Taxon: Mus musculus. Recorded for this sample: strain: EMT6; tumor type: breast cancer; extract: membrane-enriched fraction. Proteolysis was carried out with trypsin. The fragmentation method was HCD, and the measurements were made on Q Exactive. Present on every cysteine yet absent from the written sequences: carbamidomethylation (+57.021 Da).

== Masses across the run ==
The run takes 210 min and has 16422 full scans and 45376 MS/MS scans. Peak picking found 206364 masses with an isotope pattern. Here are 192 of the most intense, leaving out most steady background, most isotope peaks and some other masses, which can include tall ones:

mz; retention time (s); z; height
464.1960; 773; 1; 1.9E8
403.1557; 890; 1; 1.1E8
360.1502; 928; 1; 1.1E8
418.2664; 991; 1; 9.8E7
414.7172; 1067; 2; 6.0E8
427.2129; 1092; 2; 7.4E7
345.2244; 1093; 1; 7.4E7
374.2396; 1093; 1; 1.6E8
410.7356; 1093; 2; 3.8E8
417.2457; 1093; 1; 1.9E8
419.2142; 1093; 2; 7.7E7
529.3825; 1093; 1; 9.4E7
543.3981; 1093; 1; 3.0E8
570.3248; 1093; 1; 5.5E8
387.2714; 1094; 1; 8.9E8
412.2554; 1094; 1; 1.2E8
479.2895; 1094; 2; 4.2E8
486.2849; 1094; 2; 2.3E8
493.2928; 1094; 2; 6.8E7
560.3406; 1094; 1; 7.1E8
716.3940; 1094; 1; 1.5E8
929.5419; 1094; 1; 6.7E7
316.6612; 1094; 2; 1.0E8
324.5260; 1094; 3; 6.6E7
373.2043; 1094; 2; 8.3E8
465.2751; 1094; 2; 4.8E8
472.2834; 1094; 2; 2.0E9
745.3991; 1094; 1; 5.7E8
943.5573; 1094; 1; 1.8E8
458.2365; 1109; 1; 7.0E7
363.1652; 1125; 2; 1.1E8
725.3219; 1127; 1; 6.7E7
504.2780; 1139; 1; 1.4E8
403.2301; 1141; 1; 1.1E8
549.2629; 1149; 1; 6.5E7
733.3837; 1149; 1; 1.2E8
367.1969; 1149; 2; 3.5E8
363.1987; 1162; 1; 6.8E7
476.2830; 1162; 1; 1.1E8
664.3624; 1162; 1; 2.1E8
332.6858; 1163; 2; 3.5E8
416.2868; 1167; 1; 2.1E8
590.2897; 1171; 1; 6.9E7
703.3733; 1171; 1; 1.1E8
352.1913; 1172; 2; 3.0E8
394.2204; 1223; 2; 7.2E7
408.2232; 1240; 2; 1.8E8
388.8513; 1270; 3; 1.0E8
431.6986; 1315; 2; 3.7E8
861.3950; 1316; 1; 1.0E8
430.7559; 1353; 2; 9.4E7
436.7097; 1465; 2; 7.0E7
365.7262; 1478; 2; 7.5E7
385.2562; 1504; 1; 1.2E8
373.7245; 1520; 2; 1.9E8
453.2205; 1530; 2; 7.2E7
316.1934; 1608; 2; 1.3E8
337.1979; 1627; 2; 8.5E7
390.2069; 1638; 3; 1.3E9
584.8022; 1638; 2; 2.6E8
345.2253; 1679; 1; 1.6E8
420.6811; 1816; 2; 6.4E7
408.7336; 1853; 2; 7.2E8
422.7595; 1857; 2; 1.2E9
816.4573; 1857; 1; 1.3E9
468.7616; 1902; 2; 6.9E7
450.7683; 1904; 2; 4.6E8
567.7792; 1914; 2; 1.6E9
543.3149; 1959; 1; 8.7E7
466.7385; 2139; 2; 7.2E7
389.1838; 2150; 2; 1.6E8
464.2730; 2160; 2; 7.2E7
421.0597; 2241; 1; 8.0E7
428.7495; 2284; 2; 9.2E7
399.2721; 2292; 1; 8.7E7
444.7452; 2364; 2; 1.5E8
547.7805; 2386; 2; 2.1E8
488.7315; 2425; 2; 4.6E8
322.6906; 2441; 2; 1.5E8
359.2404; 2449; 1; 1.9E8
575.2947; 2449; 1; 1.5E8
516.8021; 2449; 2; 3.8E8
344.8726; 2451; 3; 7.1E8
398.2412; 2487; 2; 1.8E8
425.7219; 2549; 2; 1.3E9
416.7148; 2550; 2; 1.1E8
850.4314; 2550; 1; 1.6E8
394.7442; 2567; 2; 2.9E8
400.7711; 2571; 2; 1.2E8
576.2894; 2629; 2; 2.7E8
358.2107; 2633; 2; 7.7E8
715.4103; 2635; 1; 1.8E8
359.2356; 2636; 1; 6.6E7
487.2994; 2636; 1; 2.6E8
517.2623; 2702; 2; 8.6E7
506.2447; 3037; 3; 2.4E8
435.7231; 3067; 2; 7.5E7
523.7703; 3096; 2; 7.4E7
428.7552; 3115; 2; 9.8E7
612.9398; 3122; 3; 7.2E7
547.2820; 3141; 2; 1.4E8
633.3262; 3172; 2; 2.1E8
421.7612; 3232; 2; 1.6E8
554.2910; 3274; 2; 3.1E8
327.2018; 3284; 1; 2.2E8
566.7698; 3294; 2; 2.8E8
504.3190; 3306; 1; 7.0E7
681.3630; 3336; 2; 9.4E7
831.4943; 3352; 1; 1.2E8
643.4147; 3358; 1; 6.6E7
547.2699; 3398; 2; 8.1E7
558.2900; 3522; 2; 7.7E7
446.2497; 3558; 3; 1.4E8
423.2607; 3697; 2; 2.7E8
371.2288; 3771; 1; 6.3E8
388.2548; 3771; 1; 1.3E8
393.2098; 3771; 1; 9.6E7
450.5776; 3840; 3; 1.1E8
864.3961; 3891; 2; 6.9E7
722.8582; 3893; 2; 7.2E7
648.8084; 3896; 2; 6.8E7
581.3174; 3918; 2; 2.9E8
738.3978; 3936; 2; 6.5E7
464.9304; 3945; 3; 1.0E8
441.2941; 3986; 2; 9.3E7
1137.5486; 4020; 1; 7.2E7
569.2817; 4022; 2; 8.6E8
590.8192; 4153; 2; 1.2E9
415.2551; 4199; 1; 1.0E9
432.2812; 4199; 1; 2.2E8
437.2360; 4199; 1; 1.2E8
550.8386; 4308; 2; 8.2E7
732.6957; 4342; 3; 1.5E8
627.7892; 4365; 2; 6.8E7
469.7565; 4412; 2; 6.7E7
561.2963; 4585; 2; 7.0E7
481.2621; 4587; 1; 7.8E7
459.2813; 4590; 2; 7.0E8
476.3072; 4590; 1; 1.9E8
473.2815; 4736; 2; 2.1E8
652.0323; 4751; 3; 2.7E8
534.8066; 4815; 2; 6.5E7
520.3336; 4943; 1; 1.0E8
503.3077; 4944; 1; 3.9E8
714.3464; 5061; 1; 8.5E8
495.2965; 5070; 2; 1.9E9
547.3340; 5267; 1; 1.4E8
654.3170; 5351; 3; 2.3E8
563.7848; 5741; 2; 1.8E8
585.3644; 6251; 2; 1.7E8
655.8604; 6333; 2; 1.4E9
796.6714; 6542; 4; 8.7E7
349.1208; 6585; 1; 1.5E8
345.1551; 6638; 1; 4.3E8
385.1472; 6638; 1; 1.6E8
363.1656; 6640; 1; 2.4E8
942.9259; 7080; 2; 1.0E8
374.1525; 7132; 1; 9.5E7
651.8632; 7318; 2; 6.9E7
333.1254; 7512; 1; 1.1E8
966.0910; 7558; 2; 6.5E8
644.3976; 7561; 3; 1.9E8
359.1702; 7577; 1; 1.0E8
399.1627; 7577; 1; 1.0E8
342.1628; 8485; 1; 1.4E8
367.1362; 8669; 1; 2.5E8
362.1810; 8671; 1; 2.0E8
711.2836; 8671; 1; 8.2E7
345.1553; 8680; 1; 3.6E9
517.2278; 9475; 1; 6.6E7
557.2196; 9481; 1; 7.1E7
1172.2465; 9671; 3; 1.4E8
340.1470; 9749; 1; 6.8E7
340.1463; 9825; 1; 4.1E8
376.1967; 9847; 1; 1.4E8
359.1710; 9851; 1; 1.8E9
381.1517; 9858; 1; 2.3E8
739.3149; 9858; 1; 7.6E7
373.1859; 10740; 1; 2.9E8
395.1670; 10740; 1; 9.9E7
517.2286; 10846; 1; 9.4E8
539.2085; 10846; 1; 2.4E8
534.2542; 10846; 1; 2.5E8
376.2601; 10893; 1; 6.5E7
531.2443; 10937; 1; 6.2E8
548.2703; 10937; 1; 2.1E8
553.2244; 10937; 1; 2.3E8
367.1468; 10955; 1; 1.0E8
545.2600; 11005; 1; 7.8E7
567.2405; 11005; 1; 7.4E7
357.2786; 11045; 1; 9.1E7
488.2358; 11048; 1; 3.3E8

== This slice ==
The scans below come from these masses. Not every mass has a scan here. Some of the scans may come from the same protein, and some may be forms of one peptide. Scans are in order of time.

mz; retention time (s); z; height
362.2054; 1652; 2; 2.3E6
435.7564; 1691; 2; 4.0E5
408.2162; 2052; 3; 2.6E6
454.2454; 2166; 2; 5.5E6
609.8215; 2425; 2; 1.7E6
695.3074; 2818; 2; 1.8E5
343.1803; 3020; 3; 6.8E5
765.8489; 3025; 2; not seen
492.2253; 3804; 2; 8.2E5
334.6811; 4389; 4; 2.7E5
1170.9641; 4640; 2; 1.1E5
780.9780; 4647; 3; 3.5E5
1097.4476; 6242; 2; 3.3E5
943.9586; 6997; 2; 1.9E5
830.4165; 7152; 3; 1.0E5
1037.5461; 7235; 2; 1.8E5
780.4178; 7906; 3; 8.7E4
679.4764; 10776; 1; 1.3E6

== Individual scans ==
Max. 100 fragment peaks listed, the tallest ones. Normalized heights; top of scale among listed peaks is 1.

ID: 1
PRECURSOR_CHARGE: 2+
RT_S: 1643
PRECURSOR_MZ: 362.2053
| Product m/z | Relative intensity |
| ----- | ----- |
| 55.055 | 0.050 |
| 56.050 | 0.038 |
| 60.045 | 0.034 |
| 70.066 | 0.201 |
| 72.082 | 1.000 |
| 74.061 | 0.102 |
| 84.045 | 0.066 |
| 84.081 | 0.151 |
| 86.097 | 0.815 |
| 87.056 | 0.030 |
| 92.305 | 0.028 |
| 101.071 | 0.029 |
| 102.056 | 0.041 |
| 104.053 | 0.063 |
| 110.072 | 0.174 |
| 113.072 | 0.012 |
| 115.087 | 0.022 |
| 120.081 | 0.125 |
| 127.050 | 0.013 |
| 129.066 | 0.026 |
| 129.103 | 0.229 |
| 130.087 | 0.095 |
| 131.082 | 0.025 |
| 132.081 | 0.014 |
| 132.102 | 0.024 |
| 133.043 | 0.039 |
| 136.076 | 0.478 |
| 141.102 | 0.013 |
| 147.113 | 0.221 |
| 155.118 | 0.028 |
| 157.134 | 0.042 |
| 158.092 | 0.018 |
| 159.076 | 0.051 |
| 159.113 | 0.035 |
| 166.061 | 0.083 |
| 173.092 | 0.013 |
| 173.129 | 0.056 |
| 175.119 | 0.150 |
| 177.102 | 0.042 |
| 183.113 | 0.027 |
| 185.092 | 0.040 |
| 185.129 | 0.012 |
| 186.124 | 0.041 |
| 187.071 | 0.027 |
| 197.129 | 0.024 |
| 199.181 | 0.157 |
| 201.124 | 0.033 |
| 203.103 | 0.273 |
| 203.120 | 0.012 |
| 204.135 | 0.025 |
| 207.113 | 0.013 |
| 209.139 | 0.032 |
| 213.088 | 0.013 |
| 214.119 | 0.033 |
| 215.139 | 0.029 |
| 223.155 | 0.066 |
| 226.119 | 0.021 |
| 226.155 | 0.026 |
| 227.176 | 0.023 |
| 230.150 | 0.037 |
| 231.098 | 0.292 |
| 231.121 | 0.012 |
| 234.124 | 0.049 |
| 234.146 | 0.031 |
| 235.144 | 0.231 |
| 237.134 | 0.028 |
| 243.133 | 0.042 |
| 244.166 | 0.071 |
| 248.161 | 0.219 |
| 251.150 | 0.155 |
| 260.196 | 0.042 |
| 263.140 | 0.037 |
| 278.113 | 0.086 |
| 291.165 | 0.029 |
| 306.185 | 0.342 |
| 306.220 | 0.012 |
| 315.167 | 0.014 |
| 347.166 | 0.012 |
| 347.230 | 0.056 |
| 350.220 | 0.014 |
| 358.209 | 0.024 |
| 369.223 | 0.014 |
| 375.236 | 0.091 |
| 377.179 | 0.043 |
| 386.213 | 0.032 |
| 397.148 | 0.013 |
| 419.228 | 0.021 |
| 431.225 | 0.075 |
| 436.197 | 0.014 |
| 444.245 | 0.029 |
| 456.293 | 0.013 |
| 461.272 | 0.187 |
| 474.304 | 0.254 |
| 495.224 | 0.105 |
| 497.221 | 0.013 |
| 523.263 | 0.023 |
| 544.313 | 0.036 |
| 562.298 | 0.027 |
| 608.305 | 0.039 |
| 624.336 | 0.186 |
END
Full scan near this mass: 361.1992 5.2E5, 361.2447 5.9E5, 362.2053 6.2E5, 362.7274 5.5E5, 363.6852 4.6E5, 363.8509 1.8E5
Proposed peptide: no peptide assigned

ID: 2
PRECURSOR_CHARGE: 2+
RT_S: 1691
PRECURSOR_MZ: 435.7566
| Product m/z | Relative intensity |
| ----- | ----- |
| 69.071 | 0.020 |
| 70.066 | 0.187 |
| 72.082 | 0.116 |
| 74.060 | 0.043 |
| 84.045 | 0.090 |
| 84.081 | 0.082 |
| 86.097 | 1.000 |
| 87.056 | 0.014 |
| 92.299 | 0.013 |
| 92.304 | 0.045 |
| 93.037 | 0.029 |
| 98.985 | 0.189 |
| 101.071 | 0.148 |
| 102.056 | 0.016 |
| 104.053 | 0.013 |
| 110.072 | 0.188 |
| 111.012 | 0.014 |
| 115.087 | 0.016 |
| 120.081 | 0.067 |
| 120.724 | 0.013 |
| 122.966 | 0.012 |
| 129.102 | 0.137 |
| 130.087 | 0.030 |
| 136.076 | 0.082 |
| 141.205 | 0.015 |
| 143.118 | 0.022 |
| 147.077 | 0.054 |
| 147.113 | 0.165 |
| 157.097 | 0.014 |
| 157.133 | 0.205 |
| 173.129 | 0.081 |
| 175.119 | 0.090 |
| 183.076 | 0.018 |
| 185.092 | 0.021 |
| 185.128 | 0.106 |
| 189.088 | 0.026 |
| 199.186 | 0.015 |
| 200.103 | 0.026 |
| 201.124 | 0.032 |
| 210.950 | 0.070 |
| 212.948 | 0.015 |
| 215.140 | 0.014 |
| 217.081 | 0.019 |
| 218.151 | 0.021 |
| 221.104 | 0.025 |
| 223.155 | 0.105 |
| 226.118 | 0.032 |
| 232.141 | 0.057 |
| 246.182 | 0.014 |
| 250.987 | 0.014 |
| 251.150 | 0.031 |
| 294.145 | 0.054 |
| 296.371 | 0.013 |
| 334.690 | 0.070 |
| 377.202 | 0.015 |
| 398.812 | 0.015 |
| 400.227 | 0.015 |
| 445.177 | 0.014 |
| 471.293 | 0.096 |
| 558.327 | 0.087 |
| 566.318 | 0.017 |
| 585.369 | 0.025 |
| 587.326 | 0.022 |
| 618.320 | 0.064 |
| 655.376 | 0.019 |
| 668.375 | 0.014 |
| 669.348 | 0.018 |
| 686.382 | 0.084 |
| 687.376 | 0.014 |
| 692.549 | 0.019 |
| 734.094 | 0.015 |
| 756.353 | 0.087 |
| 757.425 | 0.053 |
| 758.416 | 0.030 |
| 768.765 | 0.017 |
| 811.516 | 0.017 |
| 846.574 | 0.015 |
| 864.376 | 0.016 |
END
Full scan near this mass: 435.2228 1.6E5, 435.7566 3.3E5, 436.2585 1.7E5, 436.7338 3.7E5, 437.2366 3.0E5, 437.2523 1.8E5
Proposed peptide: LAQSPQVK - 0.99
Fragment assignments: immonium P (70.066) | immonium V (72.082) | immonium Q-NH3 (84.045) | immonium K-NH3 (84.081) | immonium L/I (86.097) | immonium Q (101.071) | y1-H2O+ (129.102) | y1-NH3+ (130.087) | y1+ (147.113) | internal SP-CO (157.097) | a2+ (157.133) | internal SP (185.092) | b2+ (185.128) | internal AQ (200.103) | internal PQ (226.118) | y2+ (246.182) | y6-H2O++ (334.690) | y4+ (471.293) | y5+ (558.327) | y6-H2O+ (668.375) | y6-NH3+ (669.348) | y6+ (686.382) | y7+ (757.425)

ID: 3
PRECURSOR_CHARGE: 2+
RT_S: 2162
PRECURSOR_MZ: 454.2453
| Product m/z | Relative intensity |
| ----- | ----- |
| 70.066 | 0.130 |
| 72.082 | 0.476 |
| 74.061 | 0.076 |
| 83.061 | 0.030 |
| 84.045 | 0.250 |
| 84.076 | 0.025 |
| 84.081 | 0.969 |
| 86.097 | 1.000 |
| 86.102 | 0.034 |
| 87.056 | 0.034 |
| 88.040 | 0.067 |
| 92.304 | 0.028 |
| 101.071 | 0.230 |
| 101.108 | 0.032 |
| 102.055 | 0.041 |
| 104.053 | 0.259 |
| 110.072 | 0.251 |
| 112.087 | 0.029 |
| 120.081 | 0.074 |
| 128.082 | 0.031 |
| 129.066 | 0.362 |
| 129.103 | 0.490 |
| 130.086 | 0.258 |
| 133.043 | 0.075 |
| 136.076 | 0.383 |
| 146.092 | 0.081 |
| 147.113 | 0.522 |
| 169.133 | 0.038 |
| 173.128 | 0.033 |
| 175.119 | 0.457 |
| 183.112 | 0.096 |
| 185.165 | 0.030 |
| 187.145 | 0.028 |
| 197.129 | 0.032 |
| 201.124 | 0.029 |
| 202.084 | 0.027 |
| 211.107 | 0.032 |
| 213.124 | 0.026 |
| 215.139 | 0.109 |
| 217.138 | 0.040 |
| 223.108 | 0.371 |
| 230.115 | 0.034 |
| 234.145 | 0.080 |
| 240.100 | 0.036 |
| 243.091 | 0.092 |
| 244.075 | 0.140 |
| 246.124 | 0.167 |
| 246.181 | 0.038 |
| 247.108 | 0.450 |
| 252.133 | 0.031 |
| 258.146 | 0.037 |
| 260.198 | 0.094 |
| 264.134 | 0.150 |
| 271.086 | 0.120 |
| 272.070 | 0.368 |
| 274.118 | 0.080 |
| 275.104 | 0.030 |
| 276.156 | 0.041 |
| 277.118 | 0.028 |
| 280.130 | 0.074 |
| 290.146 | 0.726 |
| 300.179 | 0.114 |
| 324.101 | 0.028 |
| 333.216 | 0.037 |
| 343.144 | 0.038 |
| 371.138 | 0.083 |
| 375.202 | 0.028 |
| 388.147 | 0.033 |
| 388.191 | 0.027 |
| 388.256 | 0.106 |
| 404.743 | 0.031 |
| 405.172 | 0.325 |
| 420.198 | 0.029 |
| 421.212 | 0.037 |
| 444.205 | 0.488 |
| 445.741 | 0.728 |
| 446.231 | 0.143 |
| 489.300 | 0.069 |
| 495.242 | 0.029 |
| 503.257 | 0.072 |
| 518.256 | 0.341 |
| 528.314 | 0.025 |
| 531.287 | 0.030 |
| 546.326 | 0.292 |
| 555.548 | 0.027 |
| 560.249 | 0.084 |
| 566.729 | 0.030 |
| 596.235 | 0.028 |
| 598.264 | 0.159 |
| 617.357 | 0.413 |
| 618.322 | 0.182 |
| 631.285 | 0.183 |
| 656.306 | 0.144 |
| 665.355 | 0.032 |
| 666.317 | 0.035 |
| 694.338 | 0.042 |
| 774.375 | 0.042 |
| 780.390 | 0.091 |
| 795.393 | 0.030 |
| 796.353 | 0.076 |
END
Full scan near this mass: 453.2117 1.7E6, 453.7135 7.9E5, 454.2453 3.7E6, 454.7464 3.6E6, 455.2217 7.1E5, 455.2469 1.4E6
Proposed peptide: no peptide assigned

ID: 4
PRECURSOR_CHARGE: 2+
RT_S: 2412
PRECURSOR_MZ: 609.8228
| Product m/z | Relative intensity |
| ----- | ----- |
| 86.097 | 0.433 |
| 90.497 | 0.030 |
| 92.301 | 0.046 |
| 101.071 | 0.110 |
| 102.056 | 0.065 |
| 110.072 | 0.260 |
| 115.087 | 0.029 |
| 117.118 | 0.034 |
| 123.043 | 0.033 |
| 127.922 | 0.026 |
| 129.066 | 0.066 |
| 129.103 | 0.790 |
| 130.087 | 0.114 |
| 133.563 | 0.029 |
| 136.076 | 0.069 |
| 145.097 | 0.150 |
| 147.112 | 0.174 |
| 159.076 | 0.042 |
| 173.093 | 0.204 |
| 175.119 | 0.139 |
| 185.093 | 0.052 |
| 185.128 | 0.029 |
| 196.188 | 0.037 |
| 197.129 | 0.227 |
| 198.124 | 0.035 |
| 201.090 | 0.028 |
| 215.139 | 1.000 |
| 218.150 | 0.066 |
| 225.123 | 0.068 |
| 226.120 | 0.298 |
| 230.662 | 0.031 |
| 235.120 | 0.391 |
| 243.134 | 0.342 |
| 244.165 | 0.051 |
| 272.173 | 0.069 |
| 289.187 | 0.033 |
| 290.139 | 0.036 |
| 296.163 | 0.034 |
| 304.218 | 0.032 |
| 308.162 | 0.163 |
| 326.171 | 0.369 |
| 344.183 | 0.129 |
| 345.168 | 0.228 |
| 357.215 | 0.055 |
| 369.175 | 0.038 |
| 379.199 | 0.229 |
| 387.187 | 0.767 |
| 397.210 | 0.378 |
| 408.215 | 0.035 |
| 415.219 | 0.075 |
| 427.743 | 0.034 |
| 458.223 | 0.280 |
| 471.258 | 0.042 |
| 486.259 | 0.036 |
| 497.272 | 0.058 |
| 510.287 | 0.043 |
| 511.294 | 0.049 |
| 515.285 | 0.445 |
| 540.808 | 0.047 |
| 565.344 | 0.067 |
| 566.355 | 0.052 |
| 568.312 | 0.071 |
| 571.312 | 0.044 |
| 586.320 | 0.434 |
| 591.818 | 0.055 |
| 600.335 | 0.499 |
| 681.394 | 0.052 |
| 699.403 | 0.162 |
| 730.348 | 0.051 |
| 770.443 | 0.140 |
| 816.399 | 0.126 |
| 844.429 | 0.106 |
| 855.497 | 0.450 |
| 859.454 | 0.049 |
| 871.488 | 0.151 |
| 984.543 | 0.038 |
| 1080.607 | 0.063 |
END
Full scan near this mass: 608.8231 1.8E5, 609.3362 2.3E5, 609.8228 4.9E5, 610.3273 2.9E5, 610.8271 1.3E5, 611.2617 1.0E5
Proposed peptide: no confident match

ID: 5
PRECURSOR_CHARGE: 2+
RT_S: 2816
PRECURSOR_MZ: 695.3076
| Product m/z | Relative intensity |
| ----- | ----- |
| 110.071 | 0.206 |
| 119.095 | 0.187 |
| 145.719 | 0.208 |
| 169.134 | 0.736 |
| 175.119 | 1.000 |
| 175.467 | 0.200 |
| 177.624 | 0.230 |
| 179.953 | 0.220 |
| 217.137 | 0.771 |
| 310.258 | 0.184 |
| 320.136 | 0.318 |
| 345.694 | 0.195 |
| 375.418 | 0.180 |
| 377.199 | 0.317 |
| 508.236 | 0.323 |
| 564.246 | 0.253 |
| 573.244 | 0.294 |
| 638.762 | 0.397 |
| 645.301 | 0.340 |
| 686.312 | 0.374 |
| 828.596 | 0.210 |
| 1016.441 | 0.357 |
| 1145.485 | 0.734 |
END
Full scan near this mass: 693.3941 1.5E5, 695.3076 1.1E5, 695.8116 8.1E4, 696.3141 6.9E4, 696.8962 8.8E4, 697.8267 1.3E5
Proposed peptide: LMEDQQHMAMR - 0.99
Fragment assignments: immonium H (110.071) | y1+ (175.119) | a2+ (217.137) | y3+ (377.199) | y4+ (508.236) | y9-H2O++ (564.246) | y9++ (573.244) | y10++ (638.762) | y5+ (645.301) | parent-H2O++ (686.312) | y8+ (1016.441) | y9+ (1145.485)

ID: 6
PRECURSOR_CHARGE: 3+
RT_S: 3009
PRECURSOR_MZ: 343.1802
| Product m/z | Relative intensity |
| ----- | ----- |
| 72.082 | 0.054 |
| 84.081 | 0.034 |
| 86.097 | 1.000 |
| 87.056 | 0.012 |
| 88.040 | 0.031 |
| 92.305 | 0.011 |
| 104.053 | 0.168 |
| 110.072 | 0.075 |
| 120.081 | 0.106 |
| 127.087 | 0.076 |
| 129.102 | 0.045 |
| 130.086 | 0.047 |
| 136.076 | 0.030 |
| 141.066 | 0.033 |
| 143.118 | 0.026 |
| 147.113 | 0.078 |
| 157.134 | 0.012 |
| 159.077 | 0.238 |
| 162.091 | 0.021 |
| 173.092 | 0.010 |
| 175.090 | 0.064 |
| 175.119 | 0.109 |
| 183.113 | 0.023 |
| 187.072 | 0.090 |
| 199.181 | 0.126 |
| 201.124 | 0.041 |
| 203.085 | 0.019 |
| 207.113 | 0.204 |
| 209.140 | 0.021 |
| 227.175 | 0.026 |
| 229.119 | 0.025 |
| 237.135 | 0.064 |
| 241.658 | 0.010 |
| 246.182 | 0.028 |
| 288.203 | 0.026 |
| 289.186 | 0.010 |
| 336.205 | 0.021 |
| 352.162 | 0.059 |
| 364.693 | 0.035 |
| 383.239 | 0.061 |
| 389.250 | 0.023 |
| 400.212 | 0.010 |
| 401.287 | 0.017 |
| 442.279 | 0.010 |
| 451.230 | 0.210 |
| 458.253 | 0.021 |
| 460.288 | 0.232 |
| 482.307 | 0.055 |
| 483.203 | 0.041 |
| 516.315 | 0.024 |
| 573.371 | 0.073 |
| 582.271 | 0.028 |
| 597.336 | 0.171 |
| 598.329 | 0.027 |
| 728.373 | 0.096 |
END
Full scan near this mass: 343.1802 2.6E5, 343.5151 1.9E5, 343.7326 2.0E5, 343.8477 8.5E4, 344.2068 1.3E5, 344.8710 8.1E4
Proposed peptide: IDAMDVHVK - 0.99
Fragment assignments: immonium V (72.082) | immonium K-NH3 (84.081) | immonium L/I (86.097) | immonium D (88.040) | immonium M (104.053) | immonium H (110.072) | y1-H2O+ (129.102) | y1-NH3+ (130.086) | y1+ (147.113) | internal DA-CO (159.077) | internal AM-CO (175.090) | internal DA (187.072) | a2+ (201.124) | internal AM (203.085) | internal VH-CO (209.140) | b2+ (229.119) | internal VH (237.135) | y4++ (241.658) | y2+ (246.182) | internal VHV (336.205) | internal DVH (352.162) | y6++ (364.693) | y3+ (383.239) | y7++ (400.212) | internal DVHV (451.230) | y4+ (482.307) | internal MDVH (483.203) | y5+ (597.336) | y6+ (728.373)

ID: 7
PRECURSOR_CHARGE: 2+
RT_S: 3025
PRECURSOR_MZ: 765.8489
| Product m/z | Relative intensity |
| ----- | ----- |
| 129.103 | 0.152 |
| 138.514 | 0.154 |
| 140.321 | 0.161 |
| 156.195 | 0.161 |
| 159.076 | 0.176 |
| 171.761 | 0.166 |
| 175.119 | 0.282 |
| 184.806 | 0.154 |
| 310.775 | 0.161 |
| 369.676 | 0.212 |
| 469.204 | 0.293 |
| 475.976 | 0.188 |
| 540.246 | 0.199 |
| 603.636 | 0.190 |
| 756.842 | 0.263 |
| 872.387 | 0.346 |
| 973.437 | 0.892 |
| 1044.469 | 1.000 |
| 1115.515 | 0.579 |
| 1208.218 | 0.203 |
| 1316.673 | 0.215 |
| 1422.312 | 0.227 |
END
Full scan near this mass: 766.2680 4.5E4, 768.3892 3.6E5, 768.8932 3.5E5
Proposed peptide: GTEGAAATSSSCLYR - 0.90
Fragment assignments: b2+ (159.076) | y1+ (175.119) | b6-H2O+ (469.204) | b7-H2O+ (540.246) | parent-H2O++ (756.842) | y7+ (872.387) | y8+ (973.437) | y9+ (1044.469) | y10+ (1115.515)

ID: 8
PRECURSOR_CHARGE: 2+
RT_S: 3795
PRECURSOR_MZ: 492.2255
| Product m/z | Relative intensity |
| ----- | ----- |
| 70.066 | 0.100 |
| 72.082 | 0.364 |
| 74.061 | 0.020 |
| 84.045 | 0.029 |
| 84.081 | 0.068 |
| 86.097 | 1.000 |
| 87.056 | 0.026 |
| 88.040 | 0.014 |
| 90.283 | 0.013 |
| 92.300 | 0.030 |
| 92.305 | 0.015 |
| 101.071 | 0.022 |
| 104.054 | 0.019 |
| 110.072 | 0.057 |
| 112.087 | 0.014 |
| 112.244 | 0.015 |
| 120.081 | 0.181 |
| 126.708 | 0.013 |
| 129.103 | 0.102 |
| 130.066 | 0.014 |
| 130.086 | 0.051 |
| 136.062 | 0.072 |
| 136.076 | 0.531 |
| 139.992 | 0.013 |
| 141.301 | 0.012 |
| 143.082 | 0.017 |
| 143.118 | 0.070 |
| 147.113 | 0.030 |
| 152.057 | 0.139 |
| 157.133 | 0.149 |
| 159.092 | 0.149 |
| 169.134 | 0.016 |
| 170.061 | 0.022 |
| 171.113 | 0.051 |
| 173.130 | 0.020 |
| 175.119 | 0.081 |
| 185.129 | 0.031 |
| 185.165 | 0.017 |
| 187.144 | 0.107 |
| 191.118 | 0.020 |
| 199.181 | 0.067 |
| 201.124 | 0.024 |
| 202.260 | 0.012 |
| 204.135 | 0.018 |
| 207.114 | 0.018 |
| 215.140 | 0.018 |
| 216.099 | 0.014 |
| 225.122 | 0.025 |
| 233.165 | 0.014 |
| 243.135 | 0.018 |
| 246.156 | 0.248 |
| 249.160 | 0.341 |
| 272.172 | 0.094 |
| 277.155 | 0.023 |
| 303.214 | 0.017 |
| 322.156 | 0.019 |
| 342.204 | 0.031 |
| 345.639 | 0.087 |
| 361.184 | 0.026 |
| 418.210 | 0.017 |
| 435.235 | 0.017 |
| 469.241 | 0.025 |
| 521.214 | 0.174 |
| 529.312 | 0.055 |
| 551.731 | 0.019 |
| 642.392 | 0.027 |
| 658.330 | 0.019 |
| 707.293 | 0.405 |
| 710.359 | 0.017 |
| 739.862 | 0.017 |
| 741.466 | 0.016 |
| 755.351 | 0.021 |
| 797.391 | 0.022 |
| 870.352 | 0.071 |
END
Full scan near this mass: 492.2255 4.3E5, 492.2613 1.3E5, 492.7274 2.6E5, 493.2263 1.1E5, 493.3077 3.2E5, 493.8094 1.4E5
Proposed peptide: LYWCDAR - 0.99
Fragment assignments: immonium L/I (86.097) | immonium D (88.040) | immonium R-NH3 (112.087) | immonium Y (136.076) | immonium W (159.092) | y1+ (175.119) | y2+ (246.156) | a2+ (249.160) | b2+ (277.155) | y5-NH3++ (345.639) | y3+ (361.184) | a3+ (435.235) | y4+ (521.214) | y5+ (707.293) | y6+ (870.352)

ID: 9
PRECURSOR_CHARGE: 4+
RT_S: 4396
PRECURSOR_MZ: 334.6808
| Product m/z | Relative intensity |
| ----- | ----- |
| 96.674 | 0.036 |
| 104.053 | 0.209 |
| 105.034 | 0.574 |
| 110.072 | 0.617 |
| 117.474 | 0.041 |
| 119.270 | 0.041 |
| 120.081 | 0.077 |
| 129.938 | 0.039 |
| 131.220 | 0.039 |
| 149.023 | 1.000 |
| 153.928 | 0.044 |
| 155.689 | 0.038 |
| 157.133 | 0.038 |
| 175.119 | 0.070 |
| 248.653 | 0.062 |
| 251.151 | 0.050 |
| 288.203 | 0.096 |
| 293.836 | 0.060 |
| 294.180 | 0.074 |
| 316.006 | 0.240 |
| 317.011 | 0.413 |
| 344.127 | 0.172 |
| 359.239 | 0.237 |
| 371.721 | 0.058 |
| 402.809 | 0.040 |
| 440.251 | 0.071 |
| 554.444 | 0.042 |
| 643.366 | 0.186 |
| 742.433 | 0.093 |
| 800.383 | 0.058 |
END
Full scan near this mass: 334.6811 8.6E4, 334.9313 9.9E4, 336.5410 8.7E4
Proposed peptide: PMDLHVFHALR - 0.99
Fragment assignments: immonium M (104.053) | immonium H (110.072) | immonium F (120.081) | y1+ (175.119) | y4++ (248.653) | internal LH (251.151) | y2+ (288.203) | y7+++ (293.836) | b3+ (344.127) | y3+ (359.239) | y6++ (371.721) | y7++ (440.251) | y5+ (643.366) | y6+ (742.433)

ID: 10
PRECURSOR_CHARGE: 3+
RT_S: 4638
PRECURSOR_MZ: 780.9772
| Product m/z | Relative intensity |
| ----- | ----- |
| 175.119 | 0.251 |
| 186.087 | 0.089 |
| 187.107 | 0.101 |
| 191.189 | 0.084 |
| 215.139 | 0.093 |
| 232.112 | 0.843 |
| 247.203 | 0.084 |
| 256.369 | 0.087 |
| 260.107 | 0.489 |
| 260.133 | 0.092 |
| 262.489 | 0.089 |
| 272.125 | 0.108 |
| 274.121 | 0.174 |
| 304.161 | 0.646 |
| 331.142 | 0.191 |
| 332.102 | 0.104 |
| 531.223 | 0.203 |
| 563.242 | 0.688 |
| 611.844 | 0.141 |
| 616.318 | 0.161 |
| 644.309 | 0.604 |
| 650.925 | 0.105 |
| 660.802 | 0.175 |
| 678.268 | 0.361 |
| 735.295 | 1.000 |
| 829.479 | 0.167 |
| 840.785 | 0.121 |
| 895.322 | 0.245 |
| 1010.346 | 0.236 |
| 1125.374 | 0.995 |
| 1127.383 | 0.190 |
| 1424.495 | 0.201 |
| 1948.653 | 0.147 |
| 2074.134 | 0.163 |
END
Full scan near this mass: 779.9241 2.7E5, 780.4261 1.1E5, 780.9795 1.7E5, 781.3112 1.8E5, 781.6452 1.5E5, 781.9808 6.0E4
Proposed peptide: CVAEALLCNGQDDCGDGSDER - 0.99
Fragment assignments: y1+ (175.119) | internal GQ (186.087) | a2+ (232.112) | b2+ (260.107) | internal AEA (272.125) | internal LC (274.121) | y2+ (304.161) | b3+ (331.142) | internal CNG (332.102) | b5+ (531.223) | y5+ (563.242) | b6+ (644.309) | y6+ (678.268) | y7+ (735.295) | y8+ (895.322) | y9+ (1010.346) | y10+ (1125.374) | y13+ (1424.495)

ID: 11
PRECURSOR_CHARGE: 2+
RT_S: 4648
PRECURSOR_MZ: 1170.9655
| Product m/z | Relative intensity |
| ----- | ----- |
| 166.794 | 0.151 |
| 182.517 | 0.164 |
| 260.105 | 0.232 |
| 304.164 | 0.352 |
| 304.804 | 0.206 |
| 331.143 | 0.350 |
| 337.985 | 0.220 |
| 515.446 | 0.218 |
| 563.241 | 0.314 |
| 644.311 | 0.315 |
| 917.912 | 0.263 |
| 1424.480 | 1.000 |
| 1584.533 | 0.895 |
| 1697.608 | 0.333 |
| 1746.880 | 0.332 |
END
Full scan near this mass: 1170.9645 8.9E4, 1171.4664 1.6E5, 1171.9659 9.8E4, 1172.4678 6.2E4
Same neutral mass as scan 10, in a different charge state and at about the same time. Recurring here: that scan's b2+, b3+, b6+, y2+, y5+ and y13+.
Proposed peptide: CVAEALLCNGQDDCGDGSDER - 0.90
Fragment assignments: b2+ (260.105) | y2+ (304.164) | b3+ (331.143) | y5+ (563.241) | b6+ (644.311) | y13+ (1424.480) | y14+ (1584.533) | y15+ (1697.608)

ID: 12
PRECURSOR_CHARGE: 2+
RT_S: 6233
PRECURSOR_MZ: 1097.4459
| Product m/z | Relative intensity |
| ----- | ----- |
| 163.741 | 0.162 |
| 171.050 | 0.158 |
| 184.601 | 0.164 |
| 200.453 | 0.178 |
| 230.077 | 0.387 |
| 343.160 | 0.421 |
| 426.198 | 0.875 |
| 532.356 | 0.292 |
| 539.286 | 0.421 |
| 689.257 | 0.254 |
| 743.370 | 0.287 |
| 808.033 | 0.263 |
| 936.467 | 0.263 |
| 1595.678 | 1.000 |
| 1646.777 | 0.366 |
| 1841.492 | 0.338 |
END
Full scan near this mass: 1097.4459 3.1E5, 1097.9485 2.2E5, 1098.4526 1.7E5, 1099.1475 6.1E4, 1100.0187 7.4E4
Proposed peptide: DNLTLWTSDQQDDDGGEGNN - 0.60; alternatively something else - 0.40
Fragment assignments: b2+ (230.077) | b3+ (343.160) | b4-H2O+ (426.198) | b5-H2O+ (539.286) | b6+ (743.370)

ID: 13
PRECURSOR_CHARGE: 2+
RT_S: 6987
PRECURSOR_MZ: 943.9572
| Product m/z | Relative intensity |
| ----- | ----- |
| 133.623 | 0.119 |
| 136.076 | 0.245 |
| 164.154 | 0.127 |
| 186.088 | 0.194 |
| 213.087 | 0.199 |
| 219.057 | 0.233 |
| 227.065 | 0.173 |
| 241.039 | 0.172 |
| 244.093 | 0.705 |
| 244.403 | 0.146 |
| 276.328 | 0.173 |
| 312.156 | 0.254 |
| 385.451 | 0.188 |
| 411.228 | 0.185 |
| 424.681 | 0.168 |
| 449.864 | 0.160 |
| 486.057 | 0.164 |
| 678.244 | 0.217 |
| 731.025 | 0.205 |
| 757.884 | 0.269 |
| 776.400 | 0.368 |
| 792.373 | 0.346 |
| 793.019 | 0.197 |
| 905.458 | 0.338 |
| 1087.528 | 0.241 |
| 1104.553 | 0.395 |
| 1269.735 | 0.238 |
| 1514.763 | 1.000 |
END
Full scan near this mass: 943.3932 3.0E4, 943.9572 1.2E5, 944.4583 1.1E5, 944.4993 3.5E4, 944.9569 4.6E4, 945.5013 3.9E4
Proposed peptide: DQEPDVVQALLQDSSDK - 0.90
Fragment assignments: internal PD (213.087) | b2-NH3+ (227.065) | b2+ (244.093) | internal PDV (312.156) | y14++ (757.884) | y7+ (792.373) | y8+ (905.458) | y10-NH3+ (1087.528) | y10+ (1104.553) | y14+ (1514.763)

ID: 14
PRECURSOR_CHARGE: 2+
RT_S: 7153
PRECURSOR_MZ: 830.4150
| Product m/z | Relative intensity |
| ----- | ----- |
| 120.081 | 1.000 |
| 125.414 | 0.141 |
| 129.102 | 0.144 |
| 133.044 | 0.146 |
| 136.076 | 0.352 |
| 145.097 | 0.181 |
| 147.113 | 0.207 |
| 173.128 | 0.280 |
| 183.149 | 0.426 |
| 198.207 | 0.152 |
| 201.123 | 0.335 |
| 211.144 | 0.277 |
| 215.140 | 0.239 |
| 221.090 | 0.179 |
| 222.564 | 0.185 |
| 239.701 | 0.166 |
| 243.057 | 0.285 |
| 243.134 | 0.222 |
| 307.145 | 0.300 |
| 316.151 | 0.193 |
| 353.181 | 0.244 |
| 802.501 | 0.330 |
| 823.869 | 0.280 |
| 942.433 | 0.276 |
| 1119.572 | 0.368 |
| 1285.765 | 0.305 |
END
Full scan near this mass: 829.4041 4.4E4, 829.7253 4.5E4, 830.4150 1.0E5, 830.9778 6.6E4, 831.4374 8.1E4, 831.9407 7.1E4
Proposed peptide: no reliable match

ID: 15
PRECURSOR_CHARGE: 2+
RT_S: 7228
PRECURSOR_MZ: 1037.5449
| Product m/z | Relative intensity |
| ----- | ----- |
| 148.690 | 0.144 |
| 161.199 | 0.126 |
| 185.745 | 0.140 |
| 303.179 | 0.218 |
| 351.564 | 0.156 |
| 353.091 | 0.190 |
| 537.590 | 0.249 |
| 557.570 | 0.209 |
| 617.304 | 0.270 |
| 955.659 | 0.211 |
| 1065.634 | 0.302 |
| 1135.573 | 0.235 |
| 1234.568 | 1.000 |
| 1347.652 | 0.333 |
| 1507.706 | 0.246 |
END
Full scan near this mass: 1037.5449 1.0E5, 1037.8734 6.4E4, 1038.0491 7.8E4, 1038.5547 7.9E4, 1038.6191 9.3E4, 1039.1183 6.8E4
Proposed peptide: ALLLTNTLGCGVLMAAGDGAR - 0.60; alternatively something else - 0.40
Fragment assignments: y3+ (303.179) | y7+ (617.304) | y13+ (1234.568) | y14+ (1347.652)

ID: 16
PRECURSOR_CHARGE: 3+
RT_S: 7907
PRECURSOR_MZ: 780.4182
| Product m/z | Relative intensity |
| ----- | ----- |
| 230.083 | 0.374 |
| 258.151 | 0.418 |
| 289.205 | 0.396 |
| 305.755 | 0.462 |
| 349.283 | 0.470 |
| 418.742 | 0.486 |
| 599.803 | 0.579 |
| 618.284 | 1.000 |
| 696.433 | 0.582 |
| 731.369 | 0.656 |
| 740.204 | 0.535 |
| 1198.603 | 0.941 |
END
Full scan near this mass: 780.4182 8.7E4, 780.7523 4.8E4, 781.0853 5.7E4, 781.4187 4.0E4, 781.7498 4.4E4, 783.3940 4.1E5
Proposed peptide: QLVEIILTACPQELIQAEDR - 0.60; alternatively something else - 0.40
Fragment assignments: y10++ (599.803) | y5+ (618.284) | b6+ (696.433) | y6+ (731.369) | y10+ (1198.603)

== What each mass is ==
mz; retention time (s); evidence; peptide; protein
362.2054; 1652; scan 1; unassigned; -
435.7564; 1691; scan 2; LAQSPQVK; Gart
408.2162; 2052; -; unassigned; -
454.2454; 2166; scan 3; unassigned; -
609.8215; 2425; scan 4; unassigned; -
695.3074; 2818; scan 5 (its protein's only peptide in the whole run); LMEDQQHMAMR; Rfx1 (rests on one peptide)
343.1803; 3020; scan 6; IDAMDVHVK; Lrp1
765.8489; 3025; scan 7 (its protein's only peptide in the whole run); GTEGAAATSSSCLYR; Arv1 (rests on one peptide)
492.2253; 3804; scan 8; LYWCDAR; Lrp1 (or a close relative)
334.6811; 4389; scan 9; PMDLHVFHALR; Lrp1
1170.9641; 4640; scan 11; CVAEALLCNGQDDCGDGSDER; Lrp1
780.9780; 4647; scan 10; CVAEALLCNGQDDCGDGSDER; Lrp1
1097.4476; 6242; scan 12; DNLTLWTSDQQDDDGGEGNN (uncertain); Ywhag, if the peptide is right
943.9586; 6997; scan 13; DQEPDVVQALLQDSSDK; Usp36
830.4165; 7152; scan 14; unassigned; -
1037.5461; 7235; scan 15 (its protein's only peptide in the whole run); ALLLTNTLGCGVLMAAGDGAR (uncertain); Mpv17l2, if the peptide is right (rests on one peptide)
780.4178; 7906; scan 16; QLVEIILTACPQELIQAEDR (uncertain); Nup205, if the peptide is right
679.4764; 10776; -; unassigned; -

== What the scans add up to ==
- Scans 6, 8, 9, 10 and 11: 4 peptides of Prolow-density lipoprotein receptor-related protein 1 (Lrp1, Q91ZX7). These scans cover residues 2067-2073, 2918-2938, 3276-3286 and 3903-3911 of its 4545 residues. 1 of the peptides could also come from a close relative.